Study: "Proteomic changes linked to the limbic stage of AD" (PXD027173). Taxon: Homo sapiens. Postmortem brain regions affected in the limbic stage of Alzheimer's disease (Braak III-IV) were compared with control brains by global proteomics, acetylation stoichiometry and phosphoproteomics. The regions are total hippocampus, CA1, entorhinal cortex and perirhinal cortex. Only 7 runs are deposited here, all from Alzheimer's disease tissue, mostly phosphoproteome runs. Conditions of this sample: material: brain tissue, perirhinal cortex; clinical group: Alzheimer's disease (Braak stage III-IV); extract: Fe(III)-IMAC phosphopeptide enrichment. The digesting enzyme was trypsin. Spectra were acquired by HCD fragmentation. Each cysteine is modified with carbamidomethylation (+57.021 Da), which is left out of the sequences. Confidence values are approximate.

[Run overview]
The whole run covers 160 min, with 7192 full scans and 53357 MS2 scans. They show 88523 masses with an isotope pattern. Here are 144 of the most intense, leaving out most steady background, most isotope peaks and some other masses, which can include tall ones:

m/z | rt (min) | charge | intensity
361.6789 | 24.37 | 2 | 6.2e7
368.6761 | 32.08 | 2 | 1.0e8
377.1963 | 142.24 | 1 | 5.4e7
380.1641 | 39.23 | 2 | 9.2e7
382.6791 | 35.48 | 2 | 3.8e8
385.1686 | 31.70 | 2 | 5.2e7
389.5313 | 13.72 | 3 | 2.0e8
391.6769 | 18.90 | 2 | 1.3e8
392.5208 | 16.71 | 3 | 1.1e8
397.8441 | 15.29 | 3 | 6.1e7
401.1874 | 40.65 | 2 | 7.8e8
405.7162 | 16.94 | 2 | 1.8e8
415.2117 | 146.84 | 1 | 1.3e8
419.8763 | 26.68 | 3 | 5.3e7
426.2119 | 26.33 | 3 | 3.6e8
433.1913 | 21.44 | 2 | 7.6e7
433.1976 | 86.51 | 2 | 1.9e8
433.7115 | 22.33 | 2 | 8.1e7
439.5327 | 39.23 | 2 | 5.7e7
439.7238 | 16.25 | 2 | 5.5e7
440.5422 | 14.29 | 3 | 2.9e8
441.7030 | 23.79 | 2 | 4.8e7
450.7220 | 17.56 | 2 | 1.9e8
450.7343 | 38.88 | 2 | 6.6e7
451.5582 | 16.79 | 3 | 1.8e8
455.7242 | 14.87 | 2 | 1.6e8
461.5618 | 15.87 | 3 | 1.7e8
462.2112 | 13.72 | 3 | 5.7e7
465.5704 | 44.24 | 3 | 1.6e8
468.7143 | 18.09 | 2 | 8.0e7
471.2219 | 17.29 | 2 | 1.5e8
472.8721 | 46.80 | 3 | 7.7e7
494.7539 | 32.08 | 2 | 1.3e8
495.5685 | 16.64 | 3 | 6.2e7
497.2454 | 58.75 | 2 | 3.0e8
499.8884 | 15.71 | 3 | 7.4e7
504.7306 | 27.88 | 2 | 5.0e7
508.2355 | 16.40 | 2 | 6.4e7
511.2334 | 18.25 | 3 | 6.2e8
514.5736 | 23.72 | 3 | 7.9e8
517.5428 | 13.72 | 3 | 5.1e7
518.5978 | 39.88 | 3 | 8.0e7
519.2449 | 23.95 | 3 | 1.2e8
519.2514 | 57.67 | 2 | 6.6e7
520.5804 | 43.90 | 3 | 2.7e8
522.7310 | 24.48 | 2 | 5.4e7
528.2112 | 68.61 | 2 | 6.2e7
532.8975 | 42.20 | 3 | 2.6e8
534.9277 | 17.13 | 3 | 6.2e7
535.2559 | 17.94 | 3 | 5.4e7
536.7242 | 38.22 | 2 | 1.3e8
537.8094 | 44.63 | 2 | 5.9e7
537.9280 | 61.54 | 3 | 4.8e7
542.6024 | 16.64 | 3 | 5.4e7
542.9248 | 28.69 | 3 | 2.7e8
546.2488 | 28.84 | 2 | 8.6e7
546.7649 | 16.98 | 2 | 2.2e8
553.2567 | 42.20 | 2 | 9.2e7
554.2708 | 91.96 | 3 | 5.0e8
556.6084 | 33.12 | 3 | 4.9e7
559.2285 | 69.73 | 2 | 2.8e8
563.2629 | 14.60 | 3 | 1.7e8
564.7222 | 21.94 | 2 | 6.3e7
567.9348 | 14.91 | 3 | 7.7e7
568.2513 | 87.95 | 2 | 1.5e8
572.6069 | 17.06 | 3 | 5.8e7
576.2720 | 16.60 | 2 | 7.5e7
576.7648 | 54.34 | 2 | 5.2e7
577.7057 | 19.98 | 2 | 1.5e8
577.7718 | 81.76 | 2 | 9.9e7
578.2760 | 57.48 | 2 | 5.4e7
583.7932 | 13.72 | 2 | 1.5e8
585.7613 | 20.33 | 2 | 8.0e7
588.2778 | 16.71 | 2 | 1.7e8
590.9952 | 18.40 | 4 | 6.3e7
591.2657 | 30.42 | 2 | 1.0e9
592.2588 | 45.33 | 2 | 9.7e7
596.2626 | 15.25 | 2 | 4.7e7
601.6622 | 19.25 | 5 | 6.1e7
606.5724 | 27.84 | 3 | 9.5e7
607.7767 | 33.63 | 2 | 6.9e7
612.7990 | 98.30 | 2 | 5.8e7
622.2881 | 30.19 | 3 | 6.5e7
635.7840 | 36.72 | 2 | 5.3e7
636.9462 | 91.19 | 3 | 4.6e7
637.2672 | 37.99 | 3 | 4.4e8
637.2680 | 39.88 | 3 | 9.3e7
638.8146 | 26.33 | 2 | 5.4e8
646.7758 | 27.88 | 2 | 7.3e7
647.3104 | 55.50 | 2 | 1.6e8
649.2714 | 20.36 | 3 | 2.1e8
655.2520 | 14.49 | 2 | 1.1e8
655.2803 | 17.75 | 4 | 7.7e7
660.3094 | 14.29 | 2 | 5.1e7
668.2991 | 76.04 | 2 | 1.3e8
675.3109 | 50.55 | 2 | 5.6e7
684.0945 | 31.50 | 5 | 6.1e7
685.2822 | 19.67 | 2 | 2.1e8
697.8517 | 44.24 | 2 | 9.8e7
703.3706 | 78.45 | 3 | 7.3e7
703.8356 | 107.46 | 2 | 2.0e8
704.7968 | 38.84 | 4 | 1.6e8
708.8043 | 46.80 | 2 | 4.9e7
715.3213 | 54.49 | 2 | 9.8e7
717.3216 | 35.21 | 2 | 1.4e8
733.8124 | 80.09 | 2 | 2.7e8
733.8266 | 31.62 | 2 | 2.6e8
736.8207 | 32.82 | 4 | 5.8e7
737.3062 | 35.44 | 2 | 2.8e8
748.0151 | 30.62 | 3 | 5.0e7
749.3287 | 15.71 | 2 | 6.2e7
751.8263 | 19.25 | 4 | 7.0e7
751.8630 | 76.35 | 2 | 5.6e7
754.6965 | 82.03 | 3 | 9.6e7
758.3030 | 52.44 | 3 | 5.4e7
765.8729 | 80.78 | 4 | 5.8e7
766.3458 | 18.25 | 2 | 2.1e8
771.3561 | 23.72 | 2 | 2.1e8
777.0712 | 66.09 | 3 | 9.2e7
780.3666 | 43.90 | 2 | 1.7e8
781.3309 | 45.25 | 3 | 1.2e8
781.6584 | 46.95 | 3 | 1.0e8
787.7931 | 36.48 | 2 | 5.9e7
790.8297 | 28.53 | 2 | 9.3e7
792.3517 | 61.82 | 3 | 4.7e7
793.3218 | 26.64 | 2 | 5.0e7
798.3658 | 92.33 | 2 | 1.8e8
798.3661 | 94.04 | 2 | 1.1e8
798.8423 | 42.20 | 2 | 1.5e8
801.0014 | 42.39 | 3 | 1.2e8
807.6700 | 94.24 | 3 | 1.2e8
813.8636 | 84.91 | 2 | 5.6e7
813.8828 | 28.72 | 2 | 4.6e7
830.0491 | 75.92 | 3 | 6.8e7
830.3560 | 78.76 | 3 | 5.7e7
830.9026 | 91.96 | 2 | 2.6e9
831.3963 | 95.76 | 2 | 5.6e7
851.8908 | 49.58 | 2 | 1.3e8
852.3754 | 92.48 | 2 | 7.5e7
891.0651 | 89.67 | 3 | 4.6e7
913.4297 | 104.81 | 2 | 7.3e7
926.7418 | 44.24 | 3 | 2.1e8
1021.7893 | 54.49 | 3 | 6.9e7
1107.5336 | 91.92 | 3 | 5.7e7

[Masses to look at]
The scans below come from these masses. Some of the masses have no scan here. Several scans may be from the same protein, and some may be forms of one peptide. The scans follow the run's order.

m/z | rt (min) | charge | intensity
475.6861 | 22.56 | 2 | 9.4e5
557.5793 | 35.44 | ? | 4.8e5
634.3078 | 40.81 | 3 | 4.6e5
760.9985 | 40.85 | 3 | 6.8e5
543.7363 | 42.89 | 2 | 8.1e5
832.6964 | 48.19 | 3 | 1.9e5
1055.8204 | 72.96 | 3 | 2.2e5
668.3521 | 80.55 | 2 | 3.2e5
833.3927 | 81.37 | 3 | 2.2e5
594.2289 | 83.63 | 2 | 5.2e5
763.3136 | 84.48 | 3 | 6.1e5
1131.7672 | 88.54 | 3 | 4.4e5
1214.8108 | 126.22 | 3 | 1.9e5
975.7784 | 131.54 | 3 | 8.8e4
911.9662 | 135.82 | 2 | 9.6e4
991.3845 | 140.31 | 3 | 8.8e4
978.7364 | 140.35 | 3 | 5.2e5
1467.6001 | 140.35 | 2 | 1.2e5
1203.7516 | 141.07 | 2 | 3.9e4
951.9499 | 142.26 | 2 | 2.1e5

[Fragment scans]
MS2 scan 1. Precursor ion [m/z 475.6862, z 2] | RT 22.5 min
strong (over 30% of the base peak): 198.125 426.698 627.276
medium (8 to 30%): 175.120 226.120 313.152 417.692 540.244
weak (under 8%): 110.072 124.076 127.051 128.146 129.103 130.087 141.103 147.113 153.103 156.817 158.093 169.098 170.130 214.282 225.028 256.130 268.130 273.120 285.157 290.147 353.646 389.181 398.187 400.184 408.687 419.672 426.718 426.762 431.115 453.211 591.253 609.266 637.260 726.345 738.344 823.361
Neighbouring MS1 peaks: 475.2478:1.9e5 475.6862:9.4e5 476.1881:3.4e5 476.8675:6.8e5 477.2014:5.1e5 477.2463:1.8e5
Interpreted peaks: 627.276 [y5]; 426.698 [p-H3PO4²⁺]; 226.120 [b3-H3PO4]; 540.244 [y4]; 175.120 [y1]; 313.152 [b4-H3PO4]; 453.211 [y3]; 609.266 [y5-H2O]; 726.345 [y6]; 290.147 [y2]; 127.051 [b2-H3PO4]; 398.187 [y7-H3PO4²⁺]; 400.184 [b5-H3PO4]; 225.028 [b2]; 273.120 [y2-NH3]; 158.093 [y1-NH3]
Matches:
1. GS(+79.97)VSSYDR, probability 99%
From: Protein kinase C and casein kinase substrate in neurons protein 1 (PACSIN1, Q9BY11)

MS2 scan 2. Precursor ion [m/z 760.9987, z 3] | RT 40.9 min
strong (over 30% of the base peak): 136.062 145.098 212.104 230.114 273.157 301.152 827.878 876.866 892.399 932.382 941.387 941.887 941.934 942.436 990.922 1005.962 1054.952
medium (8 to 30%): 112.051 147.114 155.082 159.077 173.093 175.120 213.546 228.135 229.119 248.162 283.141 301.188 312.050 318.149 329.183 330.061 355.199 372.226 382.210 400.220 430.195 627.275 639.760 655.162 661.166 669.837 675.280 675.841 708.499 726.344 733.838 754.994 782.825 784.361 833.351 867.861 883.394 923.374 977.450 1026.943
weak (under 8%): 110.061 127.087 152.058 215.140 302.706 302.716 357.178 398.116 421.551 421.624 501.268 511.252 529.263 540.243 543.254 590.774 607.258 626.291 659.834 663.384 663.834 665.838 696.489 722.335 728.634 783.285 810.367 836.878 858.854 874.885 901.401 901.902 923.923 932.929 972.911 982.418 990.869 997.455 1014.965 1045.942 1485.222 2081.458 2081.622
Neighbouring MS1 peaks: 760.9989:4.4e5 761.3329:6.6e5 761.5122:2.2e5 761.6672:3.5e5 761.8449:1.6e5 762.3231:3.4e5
Compared with scan 1, the neutral mass is about 1330.62 Da heavier. Shared peaks include that scan's y1, y4, y5 and y6.
Interpreted peaks: 892.399 [y17-H3PO4²⁺]; 941.887 [y17²⁺ M+1]; 301.152 [b4]; 876.866 [y16²⁺]; 941.387 [y17²⁺]; 942.436 [y18-H3PO4²⁺ M+1]; 990.922 [y18²⁺]; 212.104 [b3-H2O]; 827.878 [y16-H3PO4²⁺]; 230.114 [b3]; 932.382 [y17-H2O²⁺]; 941.934 [y18-H3PO4²⁺]; 1005.962 [y20-H3PO4²⁺]; 1054.952 [y20²⁺]; 273.157 [a4]; 145.098 [a2]; 782.825 [y14²⁺]; 173.093 [b2]; 784.361 [y15-H3PO4²⁺]; 175.120 [y1]; 833.351 [y15²⁺]; 675.280 [y12²⁺]; 400.220 [b5]; 372.226 [a5]; 733.838 [y14-H3PO4²⁺]; 627.275 [y5]; 382.210 [b5-H2O]; 159.077 [TG internal]; 228.135 [GAV internal]; 329.183 [TGAV internal]; 639.760 [y11²⁺]; 155.082 [b2-H2O]; 229.119 [VE internal]; 726.344 [y6]; 867.861 [y16-H2O²⁺]; 754.994 [p-H2O³⁺]; 977.450 [y19-H3PO4²⁺]; 283.141 [b4-H2O]; 590.774 [y11-H3PO4²⁺]; 529.263 [b6]; 982.418 [y18-NH3²⁺]; 501.268 [a6]; 357.178 [GAVE internal]; 511.252 [b6-H2O]; 540.243 [y4]; 1045.942 [y20-H2O²⁺]; 626.291 [y12-H3PO4²⁺]
Matches:
1. ATGAVESTSQAGDRGS(+79.97)VSSYDR, probability 99%
From: Protein kinase C and casein kinase substrate in neurons protein 1 (PACSIN1, Q9BY11)

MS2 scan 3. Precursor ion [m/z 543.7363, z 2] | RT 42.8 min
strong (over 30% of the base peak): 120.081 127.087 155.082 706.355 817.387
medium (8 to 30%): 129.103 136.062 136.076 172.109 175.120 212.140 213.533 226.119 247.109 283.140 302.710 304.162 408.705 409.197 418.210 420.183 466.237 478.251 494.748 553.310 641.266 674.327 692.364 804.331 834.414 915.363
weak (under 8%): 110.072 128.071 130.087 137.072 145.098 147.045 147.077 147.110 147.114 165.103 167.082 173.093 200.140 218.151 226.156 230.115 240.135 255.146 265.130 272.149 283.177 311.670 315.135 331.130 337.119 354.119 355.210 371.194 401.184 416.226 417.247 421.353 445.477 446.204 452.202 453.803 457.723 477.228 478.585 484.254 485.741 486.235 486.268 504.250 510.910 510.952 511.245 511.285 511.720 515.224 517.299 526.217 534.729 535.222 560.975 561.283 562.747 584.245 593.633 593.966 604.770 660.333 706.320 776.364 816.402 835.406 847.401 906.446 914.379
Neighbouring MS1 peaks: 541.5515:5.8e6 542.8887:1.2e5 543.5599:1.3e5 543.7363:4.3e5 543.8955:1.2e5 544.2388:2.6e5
Interpreted peaks: 706.355 [y6-H3PO4]; 127.087 [a2]; 155.082 [b2]; 804.331 [y6]; 466.237 [y8-H3PO4²⁺]; 834.414 [y7-H3PO4]; 136.076 [Imm-Y]; 283.140 [b3]; 175.120 [y1]; 494.748 [p-H3PO4²⁺]; 226.119 [PQ internal]; 915.363 [y7-NH3]; 418.210 [a4]; 641.266 [y5]; 304.162 [y2]; 486.268 [y4-H3PO4]; 515.224 [y8²⁺]; 265.130 [b3-H2O]; 914.379 [y7-H2O]; 272.149 [y5-H3PO4²⁺]; 255.146 [a3]; 417.247 [y3]; 137.072 [b2-H2O]; 584.245 [y4]; 535.222 [p-NH3²⁺]; 534.729 [p-H2O²⁺]; 446.204 [b4]
Matches:
1. GPQYGS(+79.97)LER, probability 99%
From: Protein kinase C and casein kinase substrate in neurons protein 1 (PACSIN1, Q9BY11)

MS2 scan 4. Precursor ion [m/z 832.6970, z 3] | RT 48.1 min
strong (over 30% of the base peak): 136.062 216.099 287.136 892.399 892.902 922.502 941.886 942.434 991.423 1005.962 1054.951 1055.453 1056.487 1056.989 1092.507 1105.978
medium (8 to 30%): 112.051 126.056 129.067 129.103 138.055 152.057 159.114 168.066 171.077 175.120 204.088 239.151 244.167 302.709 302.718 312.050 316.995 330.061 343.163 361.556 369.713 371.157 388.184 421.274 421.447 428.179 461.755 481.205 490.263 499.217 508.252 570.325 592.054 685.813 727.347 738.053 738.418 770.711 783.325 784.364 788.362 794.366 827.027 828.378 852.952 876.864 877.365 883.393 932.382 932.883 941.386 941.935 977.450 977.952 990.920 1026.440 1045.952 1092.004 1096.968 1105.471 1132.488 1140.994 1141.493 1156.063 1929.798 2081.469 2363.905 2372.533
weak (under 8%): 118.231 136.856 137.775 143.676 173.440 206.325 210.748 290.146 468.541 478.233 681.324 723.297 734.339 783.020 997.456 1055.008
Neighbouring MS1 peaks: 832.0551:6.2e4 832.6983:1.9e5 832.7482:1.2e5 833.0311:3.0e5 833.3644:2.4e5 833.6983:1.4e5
Interpreted peaks: 216.099 [b2]; 1055.453 [y20²⁺ M+1]; 1005.962 [y20-H3PO4²⁺]; 287.136 [b3]; 1056.989 [y21-H3PO4²⁺ M+1]; 942.434 [y18-H3PO4²⁺ M+1]; 1092.507 [y22-H3PO4²⁺ M+1]; 892.902 [y17-H3PO4²⁺ M+1]; 941.886 [y17²⁺ M+1]; 991.423 [y18²⁺ M+1]; 1054.951 [y20²⁺]; 892.399 [y17-H3PO4²⁺]; 1056.487 [y21-H3PO4²⁺]; 977.952 [y19-H3PO4²⁺ M+1]; 941.935 [y18-H3PO4²⁺]; 1092.004 [y22-H3PO4²⁺]; 1141.493 [y22²⁺ M+1]; 941.386 [y17²⁺]; 990.920 [y18²⁺]; 175.120 [y1]; 877.365 [y16²⁺ M+1]; 1105.471 [y21²⁺]; 388.184 [b4]; 1132.488 [y22-NH3²⁺]; 876.864 [y16²⁺]; 1026.440 [y19²⁺]; 371.157 [b4-NH3]; 827.027 [p-NH3³⁺]; 977.450 [y19-H3PO4²⁺]; 784.364 [y15-H3PO4²⁺]; 1096.968 [y21-NH3²⁺]; 1140.994 [y22²⁺]; 932.382 [y17-H2O²⁺]; 499.217 [b6-NH3]; 428.179 [b5-NH3]; 1045.952 [y20-H2O²⁺]; 290.146 [y2]
Matches:
1. TNATGAVESTSQAGDRGSVS(+79.97)SYDR, probability 40%
2. TNATGAVESTSQAGDRGS(+79.97)VSSYDR, probability 20%
3. TNATGAVESTSQAGDRGSVSS(+79.97)YDR, probability 20%
4. TNATGAVESTS(+79.97)QAGDRGSVSSYDR, probability 5%
From: Protein kinase C and casein kinase substrate in neurons protein 1 (PACSIN1, Q9BY11)

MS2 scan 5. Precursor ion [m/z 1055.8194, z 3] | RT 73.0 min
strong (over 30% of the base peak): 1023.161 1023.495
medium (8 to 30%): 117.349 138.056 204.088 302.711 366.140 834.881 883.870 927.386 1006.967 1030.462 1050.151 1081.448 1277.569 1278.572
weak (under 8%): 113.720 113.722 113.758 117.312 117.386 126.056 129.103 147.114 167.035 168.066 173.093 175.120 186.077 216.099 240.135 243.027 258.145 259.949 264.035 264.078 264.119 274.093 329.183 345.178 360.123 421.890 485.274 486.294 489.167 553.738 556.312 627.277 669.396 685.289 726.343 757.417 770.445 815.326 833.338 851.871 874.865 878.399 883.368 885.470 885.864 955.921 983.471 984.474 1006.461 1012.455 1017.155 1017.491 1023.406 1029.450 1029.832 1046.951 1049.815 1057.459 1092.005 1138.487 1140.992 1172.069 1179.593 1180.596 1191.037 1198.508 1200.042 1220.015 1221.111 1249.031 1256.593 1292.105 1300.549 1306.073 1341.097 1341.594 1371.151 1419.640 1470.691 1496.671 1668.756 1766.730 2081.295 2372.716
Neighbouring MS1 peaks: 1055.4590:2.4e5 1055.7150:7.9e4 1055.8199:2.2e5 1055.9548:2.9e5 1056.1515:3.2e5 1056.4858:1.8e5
Relative to scan 2, the neutral mass is about 884.46 Da heavier. The peaks in common include that scan's y1, y5 and y6.
Interpreted peaks: 1023.495 [p-H3PO4³⁺ M+1]; 1023.161 [p-H3PO4³⁺]; 1050.151 [p-NH3³⁺]; 175.120 [y1]; 1092.005 [y22-H3PO4²⁺]; 1292.105 [y26-H3PO4²⁺]; 669.396 [b7]; 1249.031 [y24²⁺]; 485.274 [b5]; 1341.594 [y26²⁺ M+1]; 1198.508 [y23²⁺]; 1140.992 [y22²⁺]; 1049.815 [p-H2O³⁺]; 885.470 [b9]; 1200.042 [y24-H3PO4²⁺]; 329.183 [b3]; 627.277 [y5]; 556.312 [b6]; 770.445 [b8]; 1221.111 [b26-H3PO4²⁺]; 1341.097 [y26²⁺]; 726.343 [y6]; 1256.593 [y25-H3PO4²⁺]
Matches:
1. KAEGVALTN(+0.98)ATGAVEST(+79.97)SQAGDRGSVSSYDR, probability 90%
From: Protein kinase C and casein kinase substrate in neurons protein 1 (PACSIN1, Q9BY11)

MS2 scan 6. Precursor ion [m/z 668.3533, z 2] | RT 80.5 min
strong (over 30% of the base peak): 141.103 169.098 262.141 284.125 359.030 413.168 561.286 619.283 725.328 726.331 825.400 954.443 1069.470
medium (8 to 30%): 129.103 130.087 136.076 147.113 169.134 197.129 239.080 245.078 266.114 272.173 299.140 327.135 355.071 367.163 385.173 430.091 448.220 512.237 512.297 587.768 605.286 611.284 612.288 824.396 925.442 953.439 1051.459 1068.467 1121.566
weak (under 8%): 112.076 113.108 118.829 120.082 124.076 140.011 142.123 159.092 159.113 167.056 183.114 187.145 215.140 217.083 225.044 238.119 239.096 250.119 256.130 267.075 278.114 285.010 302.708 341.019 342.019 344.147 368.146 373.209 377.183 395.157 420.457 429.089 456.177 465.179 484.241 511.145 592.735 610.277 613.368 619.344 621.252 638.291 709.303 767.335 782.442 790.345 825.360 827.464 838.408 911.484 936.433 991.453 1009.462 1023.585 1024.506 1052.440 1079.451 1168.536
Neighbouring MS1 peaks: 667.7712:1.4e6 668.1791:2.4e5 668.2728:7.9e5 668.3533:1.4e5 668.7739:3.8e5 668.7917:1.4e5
Interpreted peaks: 725.328 [y6]; 561.286 [y10²⁺]; 925.442 [y8]; 147.113 [y1]; 1121.566 [y10]; 197.129 [b2-H2O]; 129.103 [y1-H2O]; 130.087 [y1-NH3]; 512.297 [y10-H3PO4²⁺]; 827.464 [y8-H3PO4]; 187.145 [a2]; 1024.506 [y9]; 215.140 [b2]; 838.408 [y7]; 638.291 [y5]; 1023.585 [y10-H3PO4]
Matches:
1. LTPVSLSNS(+79.97)PIK, probability 85%
From: Transcriptional regulator ATRX (ATRX, P46100)

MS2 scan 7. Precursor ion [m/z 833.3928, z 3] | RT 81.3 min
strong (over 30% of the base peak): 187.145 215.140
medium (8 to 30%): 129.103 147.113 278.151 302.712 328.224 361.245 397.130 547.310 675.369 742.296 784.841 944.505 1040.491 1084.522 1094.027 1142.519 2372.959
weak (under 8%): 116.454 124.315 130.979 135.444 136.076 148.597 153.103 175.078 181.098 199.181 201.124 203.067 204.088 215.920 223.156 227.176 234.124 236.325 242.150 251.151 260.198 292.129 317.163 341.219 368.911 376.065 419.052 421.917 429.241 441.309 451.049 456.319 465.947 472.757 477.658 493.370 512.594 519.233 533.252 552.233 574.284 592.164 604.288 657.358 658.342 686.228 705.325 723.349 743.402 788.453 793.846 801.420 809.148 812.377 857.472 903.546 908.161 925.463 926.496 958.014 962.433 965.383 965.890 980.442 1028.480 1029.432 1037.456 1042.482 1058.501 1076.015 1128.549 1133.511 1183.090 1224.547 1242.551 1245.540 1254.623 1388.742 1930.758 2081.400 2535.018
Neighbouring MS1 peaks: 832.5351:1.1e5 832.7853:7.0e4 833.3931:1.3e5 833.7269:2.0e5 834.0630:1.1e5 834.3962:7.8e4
Interpreted peaks: 187.145 [a2]; 215.140 [b2]; 547.310 [y5]; 328.224 [b3]; 129.103 [y1-H2O]; 1142.519 [y20²⁺]; 675.369 [y6]; 147.113 [y1]; 361.245 [y3]; 944.505 [y9-H3PO4]; 965.890 [y17²⁺ M+1]; 788.453 [y7]; 441.309 [b4]; 686.228 [PDENDD internal]; 199.181 [IL-CO internal]; 1029.432 [y18²⁺]; 980.442 [y18-H3PO4²⁺]; 260.198 [y2]; 965.383 [y17²⁺]; 1133.511 [y20-H2O²⁺]; 1254.623 [b11]; 657.358 [y6-H2O]; 203.067 [DS internal]; 429.241 [y8-H3PO4²⁺]; 227.176 [IL internal]; 857.472 [y8-H3PO4]; 242.150 [LQ internal]; 658.342 [y6-NH3]; 1042.482 [y9]; 472.757 [y9-H3PO4²⁺]
Matches:
1. TILIKPDENDDSDSS(+79.97)LQGETLK, probability 70%
2. TILIKPDENDDSDS(+79.97)SLQGETLK, probability 25%
From: Probable E3 ubiquitin-protein ligase HECTD4 (HECTD4, Q9Y4D8)

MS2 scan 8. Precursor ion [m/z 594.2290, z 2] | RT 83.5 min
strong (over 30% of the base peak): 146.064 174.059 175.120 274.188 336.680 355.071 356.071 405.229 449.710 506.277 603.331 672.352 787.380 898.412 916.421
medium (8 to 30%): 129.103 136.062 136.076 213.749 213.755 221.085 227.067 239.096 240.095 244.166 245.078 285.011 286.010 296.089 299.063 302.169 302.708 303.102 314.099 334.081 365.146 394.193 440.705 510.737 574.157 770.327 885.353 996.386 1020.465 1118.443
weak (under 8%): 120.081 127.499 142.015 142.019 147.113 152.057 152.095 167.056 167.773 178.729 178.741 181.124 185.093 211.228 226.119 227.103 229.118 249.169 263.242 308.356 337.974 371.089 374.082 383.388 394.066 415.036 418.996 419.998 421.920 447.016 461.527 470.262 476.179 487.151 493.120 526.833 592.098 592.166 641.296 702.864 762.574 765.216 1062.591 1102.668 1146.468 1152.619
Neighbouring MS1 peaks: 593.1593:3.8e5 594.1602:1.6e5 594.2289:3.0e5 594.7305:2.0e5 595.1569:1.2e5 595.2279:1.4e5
Interpreted peaks: 787.380 [y7-H3PO4]; 603.331 [y5]; 336.680 [y6-H3PO4²⁺]; 174.059 [b1]; 175.120 [y1]; 146.064 [a1]; 916.421 [y8-H3PO4]; 274.188 [y2]; 672.352 [y6-H3PO4]; 506.277 [y4]; 405.229 [y3]; 394.193 [y7-H3PO4²⁺]; 996.386 [y8-H2O]; 302.169 [y5²⁺]; 227.067 [ED-H2O internal]; 885.353 [y7]; 245.078 [ED internal]; 303.102 [b2]; 770.327 [y6]; 487.151 [b4-H3PO4]; 765.216 [b6-H2O]
Matches:
1. (+42.01)-MEDS(+79.97)PTMVR, probability 99%
From: Urea transporter 1 (SLC14A1, Q13336)

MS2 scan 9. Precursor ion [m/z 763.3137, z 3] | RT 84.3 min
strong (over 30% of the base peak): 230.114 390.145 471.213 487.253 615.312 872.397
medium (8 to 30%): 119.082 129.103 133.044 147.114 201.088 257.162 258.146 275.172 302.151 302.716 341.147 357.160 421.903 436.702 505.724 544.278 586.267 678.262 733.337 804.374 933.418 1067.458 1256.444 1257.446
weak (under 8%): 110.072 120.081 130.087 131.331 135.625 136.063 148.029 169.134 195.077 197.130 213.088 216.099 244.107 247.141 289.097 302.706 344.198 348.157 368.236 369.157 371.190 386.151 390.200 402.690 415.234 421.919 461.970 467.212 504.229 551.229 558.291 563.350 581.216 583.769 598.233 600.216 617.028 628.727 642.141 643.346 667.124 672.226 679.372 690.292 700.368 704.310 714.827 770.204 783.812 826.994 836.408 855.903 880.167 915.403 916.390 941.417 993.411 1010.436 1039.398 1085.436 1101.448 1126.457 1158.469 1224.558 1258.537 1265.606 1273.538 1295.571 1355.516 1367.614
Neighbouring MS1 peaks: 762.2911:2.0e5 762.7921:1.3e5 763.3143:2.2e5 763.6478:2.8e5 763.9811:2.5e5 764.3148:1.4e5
Interpreted peaks: 487.253 [y4]; 230.114 [b2]; 872.397 [y8]; 471.213 [y9-H3PO4²⁺]; 390.145 [b3]; 615.312 [y6]; 275.172 [y2]; 933.418 [b8]; 733.337 [b6]; 357.160 [CPV internal]; 258.146 [y2-NH3]; 133.044 [Imm-C(cam)]; 436.702 [y8²⁺]; 586.267 [b5]; 147.114 [y1]; 1257.446 [y11 M+1]; 257.162 [y2-H2O]; 804.374 [b7]; 1256.444 [y11]; 129.103 [y1-H2O]; 201.088 [AE internal]; 341.147 [PDQ internal]; 544.278 [PVFAE internal]; 678.262 [y12²⁺]; 169.134 [PV-CO internal]; 558.291 [y5]; 344.198 [PVF internal]; 213.088 [b2-NH3]; 600.216 [y10²⁺]; 1158.469 [y11-H3PO4]; 197.130 [PV internal]; 120.081 [Imm-F]; 289.097 [QC internal]; 504.229 [CPVF internal]; 348.157 [FAE internal]; 1101.448 [y10-H3PO4]; 1355.516 [y12]; 415.234 [PVFA internal]; 915.403 [b8-H2O]; 628.727 [y11²⁺]; 130.087 [y1-NH3]; 598.233 [PCGAPD internal]; 386.151 [QCP internal]; 643.346 [PVFAEV internal]; 390.200 [y3]; 916.390 [b8-NH3]; 941.417 [y9-H3PO4]; 551.229 [y10-H3PO4²⁺]; 1039.398 [y9]; 1085.436 [y19-NH3²⁺]
Matches:
1. TQCPVFAEVGCS(+79.97)PCGAPDQK, probability 99%
From: Probable E3 ubiquitin-protein ligase HECTD4 (HECTD4, Q9Y4D8)

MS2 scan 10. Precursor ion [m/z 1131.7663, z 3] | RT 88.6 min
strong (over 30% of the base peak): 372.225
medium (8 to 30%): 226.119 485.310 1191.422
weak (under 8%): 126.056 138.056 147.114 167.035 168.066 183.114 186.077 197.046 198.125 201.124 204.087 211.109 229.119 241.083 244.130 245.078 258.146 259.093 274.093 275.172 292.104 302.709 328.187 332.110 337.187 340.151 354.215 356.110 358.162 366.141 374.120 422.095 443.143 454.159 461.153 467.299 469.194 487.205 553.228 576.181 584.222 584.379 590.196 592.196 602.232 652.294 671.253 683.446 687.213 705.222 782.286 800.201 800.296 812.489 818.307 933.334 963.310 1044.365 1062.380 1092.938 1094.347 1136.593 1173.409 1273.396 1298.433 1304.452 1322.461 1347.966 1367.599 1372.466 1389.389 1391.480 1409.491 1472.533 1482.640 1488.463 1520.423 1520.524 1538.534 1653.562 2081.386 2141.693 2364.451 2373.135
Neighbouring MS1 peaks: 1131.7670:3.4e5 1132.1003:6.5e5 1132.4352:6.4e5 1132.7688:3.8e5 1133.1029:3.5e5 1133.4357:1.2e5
Interpreted peaks: 372.225 [y3]; 485.310 [y4]; 226.119 [PQ internal]; 1191.422 [b10]; 584.379 [y5]; 1322.461 [b11]; 1062.380 [b9]; 229.119 [b2]; 201.124 [a2]; 258.146 [y2-NH3]; 1173.409 [b10-H2O]; 275.172 [y2]; 683.446 [y6]; 374.120 [EED internal]; 354.215 [y3-H2O]; 933.334 [b8]; 358.162 [b3]; 1520.524 [b13-H2O]; 356.110 [EED-H2O internal]; 818.307 [b7]; 812.489 [y7]; 671.253 [b6-H2O]; 1304.452 [b11-H2O]; 147.114 [y1]; 198.125 [PQ-CO internal]; 800.296 [b7-H2O]; 340.151 [b3-H2O]; 1409.491 [b12]; 602.232 [b5]; 259.093 [EE internal]; 1538.534 [b13]; 241.083 [EE-H2O internal]; 1653.562 [b14]; 1391.480 [b12-H2O]; 1044.365 [b9-H2O]; 584.222 [b5-H2O]; 328.187 [EVV internal]; 245.078 [ED internal]; 487.205 [b4]; 469.194 [b4-H2O]; 2141.693 [b18]; 211.109 [b2-H2O]; 461.153 [EEDS internal]; 467.299 [y4-H2O]; 1482.640 [y13]; 332.110 [EDS internal]; 1092.938 [y19-H2O²⁺]
Matches:
1. EVEEDSEDEEMSEDEEDDSS(+79.97)GEEVVIPQK, probability 55%
2. EVEEDSEDEEMSEDEEDDS(+79.97)SGEEVVIPQK, probability 45%
From: Nucleolin (NCL, P19338)

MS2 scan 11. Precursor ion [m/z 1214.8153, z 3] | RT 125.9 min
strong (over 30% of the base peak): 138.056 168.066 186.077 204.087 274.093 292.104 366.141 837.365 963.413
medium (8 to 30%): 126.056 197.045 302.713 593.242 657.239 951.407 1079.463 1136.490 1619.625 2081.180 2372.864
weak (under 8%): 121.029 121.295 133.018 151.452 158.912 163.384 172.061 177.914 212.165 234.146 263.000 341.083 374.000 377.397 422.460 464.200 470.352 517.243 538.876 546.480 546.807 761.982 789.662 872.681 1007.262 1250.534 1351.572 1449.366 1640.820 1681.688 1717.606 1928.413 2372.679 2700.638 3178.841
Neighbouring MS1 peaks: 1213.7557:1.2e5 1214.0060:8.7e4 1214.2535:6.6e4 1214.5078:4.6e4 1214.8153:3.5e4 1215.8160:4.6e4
Interpreted peaks: 963.413 [y19²⁺]; 837.365 [y7]; 1619.625 [b15-H3PO4]; 951.407 [y8]; 1136.490 [y11]; 1079.463 [y10]; 593.242 [y5]; 1250.534 [y12]; 1681.688 [y17]; 1717.606 [b15]; 1351.572 [y13]; 234.146 [y2]; 464.200 [y4]; 517.243 [b5]
Matches:
1. GQPYATEWS(+79.97)DDESGNPFGGSETNGGANPFEDDSK, probability 40%
2. GQPYAT(+79.97)EWSDDESGNPFGGSETNGGANPFEDDSK, probability 25%
3. GQPYATEWSDDES(+79.97)GNPFGGSETNGGANPFEDDSK, probability 20%
From: Protein kinase C and casein kinase substrate in neurons protein 1 (PACSIN1, Q9BY11)

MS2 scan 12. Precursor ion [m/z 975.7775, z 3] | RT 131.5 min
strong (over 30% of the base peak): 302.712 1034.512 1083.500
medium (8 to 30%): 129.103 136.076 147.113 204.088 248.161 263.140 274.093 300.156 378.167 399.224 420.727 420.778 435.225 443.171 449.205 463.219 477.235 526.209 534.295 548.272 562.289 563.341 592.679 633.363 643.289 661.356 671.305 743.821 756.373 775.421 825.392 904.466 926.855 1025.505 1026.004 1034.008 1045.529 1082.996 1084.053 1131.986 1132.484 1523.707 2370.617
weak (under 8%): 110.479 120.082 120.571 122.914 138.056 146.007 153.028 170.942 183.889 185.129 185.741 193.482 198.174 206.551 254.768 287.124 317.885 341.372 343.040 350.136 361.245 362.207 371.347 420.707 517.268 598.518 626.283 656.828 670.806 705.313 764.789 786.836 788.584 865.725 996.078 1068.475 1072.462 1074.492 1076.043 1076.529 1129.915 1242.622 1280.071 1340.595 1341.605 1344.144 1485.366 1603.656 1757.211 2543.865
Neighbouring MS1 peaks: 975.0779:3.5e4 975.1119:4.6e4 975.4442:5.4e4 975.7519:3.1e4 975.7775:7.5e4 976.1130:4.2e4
Interpreted peaks: 1083.500 [y20-H3PO4²⁺ M+1]; 562.289 [b5]; 661.356 [b6]; 300.156 [b3]; 449.205 [ADYV internal]; 378.167 [DYV internal]; 1132.484 [y20²⁺ M+1]; 463.219 [b4]; 1082.996 [y20-H3PO4²⁺]; 633.363 [a6]; 671.305 [y12²⁺ M+1]; 775.421 [y7]; 147.113 [y1]; 534.295 [a5]; 443.171 [PGCQ internal]; 435.225 [a4]; 477.235 [DYVV internal]; 136.076 [Imm-Y]; 248.161 [y2]; 129.103 [y1-H2O]; 1131.986 [y20²⁺]; 904.466 [y8]; 643.289 [PGCQTV internal]; 563.341 [y5]; 350.136 [ADY internal]; 670.806 [y12²⁺]; 1242.622 [y12-H3PO4]; 362.207 [YVV internal]; 1341.605 [y12 M+1]; 1603.656 [y14-NH3]; 185.129 [b2]; 705.313 [y13-H3PO4²⁺]; 361.245 [y3]; 1340.595 [y12]
Matches:
1. LADYVVPGCQTVLS(+79.97)PTAS(+79.97)EPDTTLTK as its M+2 isotope, probability 65%
2. LADYVVPGCQTVLS(+79.97)PT(+79.97)ASEPDTTLTK as its M+2 isotope, probability 30%
From: Probable E3 ubiquitin-protein ligase HECTD4 (HECTD4, Q9Y4D8)

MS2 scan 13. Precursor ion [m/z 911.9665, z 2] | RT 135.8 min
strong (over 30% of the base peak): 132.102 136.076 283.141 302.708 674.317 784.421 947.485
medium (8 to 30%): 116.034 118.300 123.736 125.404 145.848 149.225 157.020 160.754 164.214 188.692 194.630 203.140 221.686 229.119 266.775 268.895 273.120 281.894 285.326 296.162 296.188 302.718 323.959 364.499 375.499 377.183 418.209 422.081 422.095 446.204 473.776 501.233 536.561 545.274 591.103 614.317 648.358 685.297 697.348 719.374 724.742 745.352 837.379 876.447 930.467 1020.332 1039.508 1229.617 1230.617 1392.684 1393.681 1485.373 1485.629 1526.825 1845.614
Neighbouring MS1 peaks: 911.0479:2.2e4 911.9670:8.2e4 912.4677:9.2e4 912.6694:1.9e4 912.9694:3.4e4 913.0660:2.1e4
Interpreted peaks: 136.076 [Imm-Y]; 947.485 [b9]; 283.141 [PAN internal]; 132.102 [y1]; 674.317 [PANYVE internal]; 784.421 [b8]; 876.447 [y8]; 1039.508 [y9]; 545.274 [PANYV internal]; 501.233 [b5]; 446.204 [YPAN internal]; 229.119 [b2]; 203.140 [y2]; 930.467 [b9-NH3]; 1229.617 [b12]; 614.317 [b6]; 377.183 [NYV internal]; 1392.684 [b13]; 273.120 [SGQ internal]
Matches:
1. LDSGQLGLYPANYVEAI, probability 99%
From: Protein kinase C and casein kinase substrate in neurons protein 1 (PACSIN1, Q9BY11)

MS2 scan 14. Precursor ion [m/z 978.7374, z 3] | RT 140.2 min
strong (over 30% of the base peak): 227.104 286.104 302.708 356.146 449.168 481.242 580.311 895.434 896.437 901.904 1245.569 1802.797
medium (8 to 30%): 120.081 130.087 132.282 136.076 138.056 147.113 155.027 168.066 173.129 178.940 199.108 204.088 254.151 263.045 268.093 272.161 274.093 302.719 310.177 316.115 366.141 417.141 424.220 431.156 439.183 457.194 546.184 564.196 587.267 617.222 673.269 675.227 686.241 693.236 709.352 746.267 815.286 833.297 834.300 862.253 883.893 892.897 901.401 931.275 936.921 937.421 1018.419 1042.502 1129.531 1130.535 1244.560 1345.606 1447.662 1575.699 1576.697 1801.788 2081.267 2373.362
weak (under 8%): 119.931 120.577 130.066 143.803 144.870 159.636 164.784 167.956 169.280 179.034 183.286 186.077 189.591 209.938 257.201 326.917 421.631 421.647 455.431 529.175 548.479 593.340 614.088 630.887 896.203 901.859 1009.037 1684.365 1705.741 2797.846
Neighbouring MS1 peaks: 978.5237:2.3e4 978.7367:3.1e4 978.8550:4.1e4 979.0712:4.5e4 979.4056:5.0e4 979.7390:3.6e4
Interpreted peaks: 481.242 [y4]; 356.146 [PEE internal]; 580.311 [y5]; 286.104 [b3-H3PO4]; 1802.797 [y15 M+1]; 896.437 [y7 M+1]; 895.434 [y7]; 449.168 [b4-H3PO4]; 1130.535 [y9 M+1]; 709.352 [y6]; 1129.531 [y9]; 1801.788 [y15]; 892.897 [y15-NH3²⁺]; 1345.606 [y11]; 424.220 [y3]; 1042.502 [y8]; 457.194 [PEET internal]; 147.113 [y1]; 1244.560 [y10]; 937.421 [y16²⁺ M+1]; 136.076 [Imm-Y]; 901.401 [y15²⁺]; 862.253 [b7]; 316.115 [DEA internal]; 1576.697 [y13 M+1]; 693.236 [b6-H3PO4]; 310.177 [y2]; 120.081 [Imm-F]; 564.196 [b5-H3PO4]; 673.269 [PEETTD internal]; 931.275 [b8-H2O]; 272.161 [ASL internal]; 1575.699 [y13]; 936.921 [y16²⁺]; 130.087 [y1-NH3]; 254.151 [ASL-H2O internal]
Matches:
1. (+42.01)-SSS(+79.97)YDEASLAPEETTDSFWEVGNYK, probability 40%
2. (+42.01)-SS(+79.97)SYDEASLAPEETTDSFWEVGNYK, probability 35%
3. (+42.01)-S(+79.97)SSYDEASLAPEETTDSFWEVGNYK, probability 20%
From: Protein kinase C and casein kinase substrate in neurons protein 1 (PACSIN1, Q9BY11)

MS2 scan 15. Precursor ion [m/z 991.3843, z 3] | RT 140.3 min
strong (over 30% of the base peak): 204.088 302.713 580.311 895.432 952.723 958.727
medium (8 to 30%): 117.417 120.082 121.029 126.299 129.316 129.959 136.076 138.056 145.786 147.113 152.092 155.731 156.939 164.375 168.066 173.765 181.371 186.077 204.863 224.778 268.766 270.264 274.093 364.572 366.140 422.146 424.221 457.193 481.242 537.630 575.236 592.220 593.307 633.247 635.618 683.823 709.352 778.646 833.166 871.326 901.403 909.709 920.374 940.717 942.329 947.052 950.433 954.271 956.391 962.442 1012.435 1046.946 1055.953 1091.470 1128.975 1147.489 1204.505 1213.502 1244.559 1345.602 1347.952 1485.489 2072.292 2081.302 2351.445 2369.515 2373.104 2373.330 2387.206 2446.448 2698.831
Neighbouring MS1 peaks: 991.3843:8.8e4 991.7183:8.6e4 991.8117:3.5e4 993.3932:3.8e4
Interpreted peaks: 958.727 [p-H3PO4³⁺]; 895.432 [y7]; 580.311 [y5]; 901.403 [y15²⁺]; 481.242 [y4]; 1244.559 [y10]; 1345.602 [y11]; 147.113 [y1]; 709.352 [y6]; 120.082 [Imm-F]; 136.076 [Imm-Y]; 457.193 [PEET internal]; 424.221 [y3]
Matches:
1. S(+79.97)SSYDEAS(+79.97)LAPEETTDSFWEVGNYK, probability 20%
2. S(+79.97)S(+79.97)SYDEASLAPEETTDSFWEVGNYK, probability 15%
3. S(+79.97)SS(+79.97)YDEASLAPEETTDSFWEVGNYK, probability 15%
4. SS(+79.97)SYDEAS(+79.97)LAPEETTDSFWEVGNYK, probability 10%
From: Protein kinase C and casein kinase substrate in neurons protein 1 (PACSIN1, Q9BY11), if the peptide is right

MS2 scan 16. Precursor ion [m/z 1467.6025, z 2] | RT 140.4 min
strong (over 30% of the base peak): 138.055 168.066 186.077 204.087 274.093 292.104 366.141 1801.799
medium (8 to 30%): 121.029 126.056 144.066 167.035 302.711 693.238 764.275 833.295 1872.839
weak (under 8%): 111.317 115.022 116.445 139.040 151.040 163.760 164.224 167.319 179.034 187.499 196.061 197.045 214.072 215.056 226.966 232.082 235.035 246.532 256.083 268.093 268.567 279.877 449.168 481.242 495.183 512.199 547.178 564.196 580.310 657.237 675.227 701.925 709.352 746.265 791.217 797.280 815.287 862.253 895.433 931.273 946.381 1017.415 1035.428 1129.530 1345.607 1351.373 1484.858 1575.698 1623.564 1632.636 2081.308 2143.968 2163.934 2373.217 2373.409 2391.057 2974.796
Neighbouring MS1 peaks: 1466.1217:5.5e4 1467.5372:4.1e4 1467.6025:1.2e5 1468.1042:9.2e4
Interpreted peaks: 1801.799 [y15]; 1872.839 [y16]; 693.238 [b6-H3PO4]; 764.275 [b7-H3PO4]; 481.242 [y4]; 564.196 [b5-H3PO4]; 580.310 [y5]; 895.433 [y7]; 862.253 [b7]; 449.168 [b4-H3PO4]; 1129.530 [y9]; 1035.428 [b10-H3PO4]; 931.273 [b8-H2O]; 791.217 [b6]; 1345.607 [y11]; 1575.698 [y13]; 709.352 [y6]; 2143.968 [y19]
Matches:
1. (+42.01)-S(+79.97)SSYDEASLAPEETTDSFWEVGNYK, probability 90%
2. (+42.01)-SSS(+79.97)YDEASLAPEETTDSFWEVGNYK, probability 5%
From: Protein kinase C and casein kinase substrate in neurons protein 1 (PACSIN1, Q9BY11)

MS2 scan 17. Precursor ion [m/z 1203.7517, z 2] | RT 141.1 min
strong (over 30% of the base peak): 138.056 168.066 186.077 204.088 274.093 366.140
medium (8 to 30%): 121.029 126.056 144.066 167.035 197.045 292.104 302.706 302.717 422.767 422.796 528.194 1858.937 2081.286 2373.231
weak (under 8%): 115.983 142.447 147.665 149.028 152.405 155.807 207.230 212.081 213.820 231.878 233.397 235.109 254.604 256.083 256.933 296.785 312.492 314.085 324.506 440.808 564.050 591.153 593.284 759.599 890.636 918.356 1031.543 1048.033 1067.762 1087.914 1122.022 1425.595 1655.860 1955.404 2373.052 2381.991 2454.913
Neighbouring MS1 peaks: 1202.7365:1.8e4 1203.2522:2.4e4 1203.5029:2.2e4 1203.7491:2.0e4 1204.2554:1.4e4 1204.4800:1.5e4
Interpreted peaks: none made
Matches: not identified

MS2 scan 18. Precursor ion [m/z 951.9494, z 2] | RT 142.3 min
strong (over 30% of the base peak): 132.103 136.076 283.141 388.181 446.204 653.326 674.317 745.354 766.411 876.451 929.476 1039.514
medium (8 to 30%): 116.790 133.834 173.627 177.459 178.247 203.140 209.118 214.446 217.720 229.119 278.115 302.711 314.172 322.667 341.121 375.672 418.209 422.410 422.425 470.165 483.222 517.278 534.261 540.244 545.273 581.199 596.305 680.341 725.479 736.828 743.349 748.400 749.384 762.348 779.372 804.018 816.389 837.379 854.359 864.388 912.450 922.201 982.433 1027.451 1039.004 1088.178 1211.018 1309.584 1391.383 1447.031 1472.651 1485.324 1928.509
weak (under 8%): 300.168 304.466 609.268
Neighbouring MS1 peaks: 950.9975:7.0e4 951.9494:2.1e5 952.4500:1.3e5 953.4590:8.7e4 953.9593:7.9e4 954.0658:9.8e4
Compared with scan 13, the neutral mass is about 79.97 Da heavier. Recurring here: scan 13's b2, y1, y2, y8 and y9. Moved by the same mass: scan 13's b5 to 581.199, b8 to 864.388, b9 to 1027.451, b12 to 1309.584, b13 to 1472.651.
Interpreted peaks: 929.476 [b9-H3PO4]; 876.451 [y8]; 766.411 [b8-H3PO4]; 136.076 [Imm-Y]; 1039.514 [y9]; 674.317 [PANYVE internal]; 132.103 [y1]; 446.204 [YPAN internal]; 653.326 [b7-H3PO4]; 283.141 [PAN internal]; 1027.451 [b9]; 1309.584 [b12]; 203.140 [y2]; 545.273 [PANYV internal]; 581.199 [b5]; 483.222 [b5-H3PO4]; 864.388 [b8]; 596.305 [b6-H3PO4]; 229.119 [b2]; 1472.651 [b13]; 278.115 [NY internal]; 314.172 [y3-H2O]
Matches:
1. LDS(+79.97)GQLGLYPANYVEAI, probability 99%
From: Protein kinase C and casein kinase substrate in neurons protein 1 (PACSIN1, Q9BY11)

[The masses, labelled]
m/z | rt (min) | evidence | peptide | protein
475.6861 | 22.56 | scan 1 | GS(+79.97)VSSYDR | PACSIN1
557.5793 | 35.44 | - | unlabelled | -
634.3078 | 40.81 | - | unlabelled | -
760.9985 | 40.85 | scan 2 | ATGAVESTSQAGDRGS(+79.97)VSSYDR | PACSIN1
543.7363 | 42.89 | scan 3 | GPQYGS(+79.97)LER | PACSIN1
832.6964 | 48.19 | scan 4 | TNATGAVESTSQAGDRGSVS(+79.97)SYDR (site uncertain) | PACSIN1
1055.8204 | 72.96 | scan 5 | KAEGVALTN(+0.98)ATGAVEST(+79.97)SQAGDRGSVSSYDR | PACSIN1
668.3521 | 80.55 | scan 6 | LTPVSLSNS(+79.97)PIK | ATRX
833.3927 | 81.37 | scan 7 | TILIKPDENDDSDSS(+79.97)LQGETLK (site uncertain) | HECTD4
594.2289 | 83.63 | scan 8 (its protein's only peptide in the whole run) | (+42.01)-MEDS(+79.97)PTMVR | SLC14A1 (rests on one peptide)
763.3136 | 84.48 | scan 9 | TQCPVFAEVGCS(+79.97)PCGAPDQK | HECTD4
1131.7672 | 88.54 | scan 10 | EVEEDSEDEEMSEDEEDDSS(+79.97)GEEVVIPQK (site uncertain) | NCL
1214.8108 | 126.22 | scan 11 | GQPYATEWS(+79.97)DDESGNPFGGSETNGGANPFEDDSK (site uncertain) | PACSIN1
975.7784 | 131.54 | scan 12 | LADYVVPGCQTVLS(+79.97)PTAS(+79.97)EPDTTLTK as its M+2 isotope (site uncertain) | HECTD4
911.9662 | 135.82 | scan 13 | LDSGQLGLYPANYVEAI | PACSIN1
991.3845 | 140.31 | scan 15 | S(+79.97)SSYDEAS(+79.97)LAPEETTDSFWEVGNYK (only a guess) | PACSIN1, if the peptide is right
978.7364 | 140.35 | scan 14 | (+42.01)-SSS(+79.97)YDEASLAPEETTDSFWEVGNYK (site uncertain) | PACSIN1
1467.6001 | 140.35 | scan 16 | (+42.01)-S(+79.97)SSYDEASLAPEETTDSFWEVGNYK (site uncertain) | PACSIN1
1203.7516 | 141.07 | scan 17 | unlabelled | -
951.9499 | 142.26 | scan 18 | LDS(+79.97)GQLGLYPANYVEAI | PACSIN1

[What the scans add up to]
- Scans 1, 2, 3, 4, 5, 11, 13, 14, 16 and 18: 8 peptides of Protein kinase C and casein kinase substrate in neurons protein 1 (PACSIN1, Q9BY11). These scans cover residues 2-26, 74-82, 322-386 and 428-444 of its 444 residues. Scan 15 may belong here too.
- Scans 7, 9 and 12: 3 peptides of Probable E3 ubiquitin-protein ligase HECTD4 (HECTD4, Q9Y4D8). These scans cover residues 461-482, 584-603 and 1480-1505 of its 3996 residues.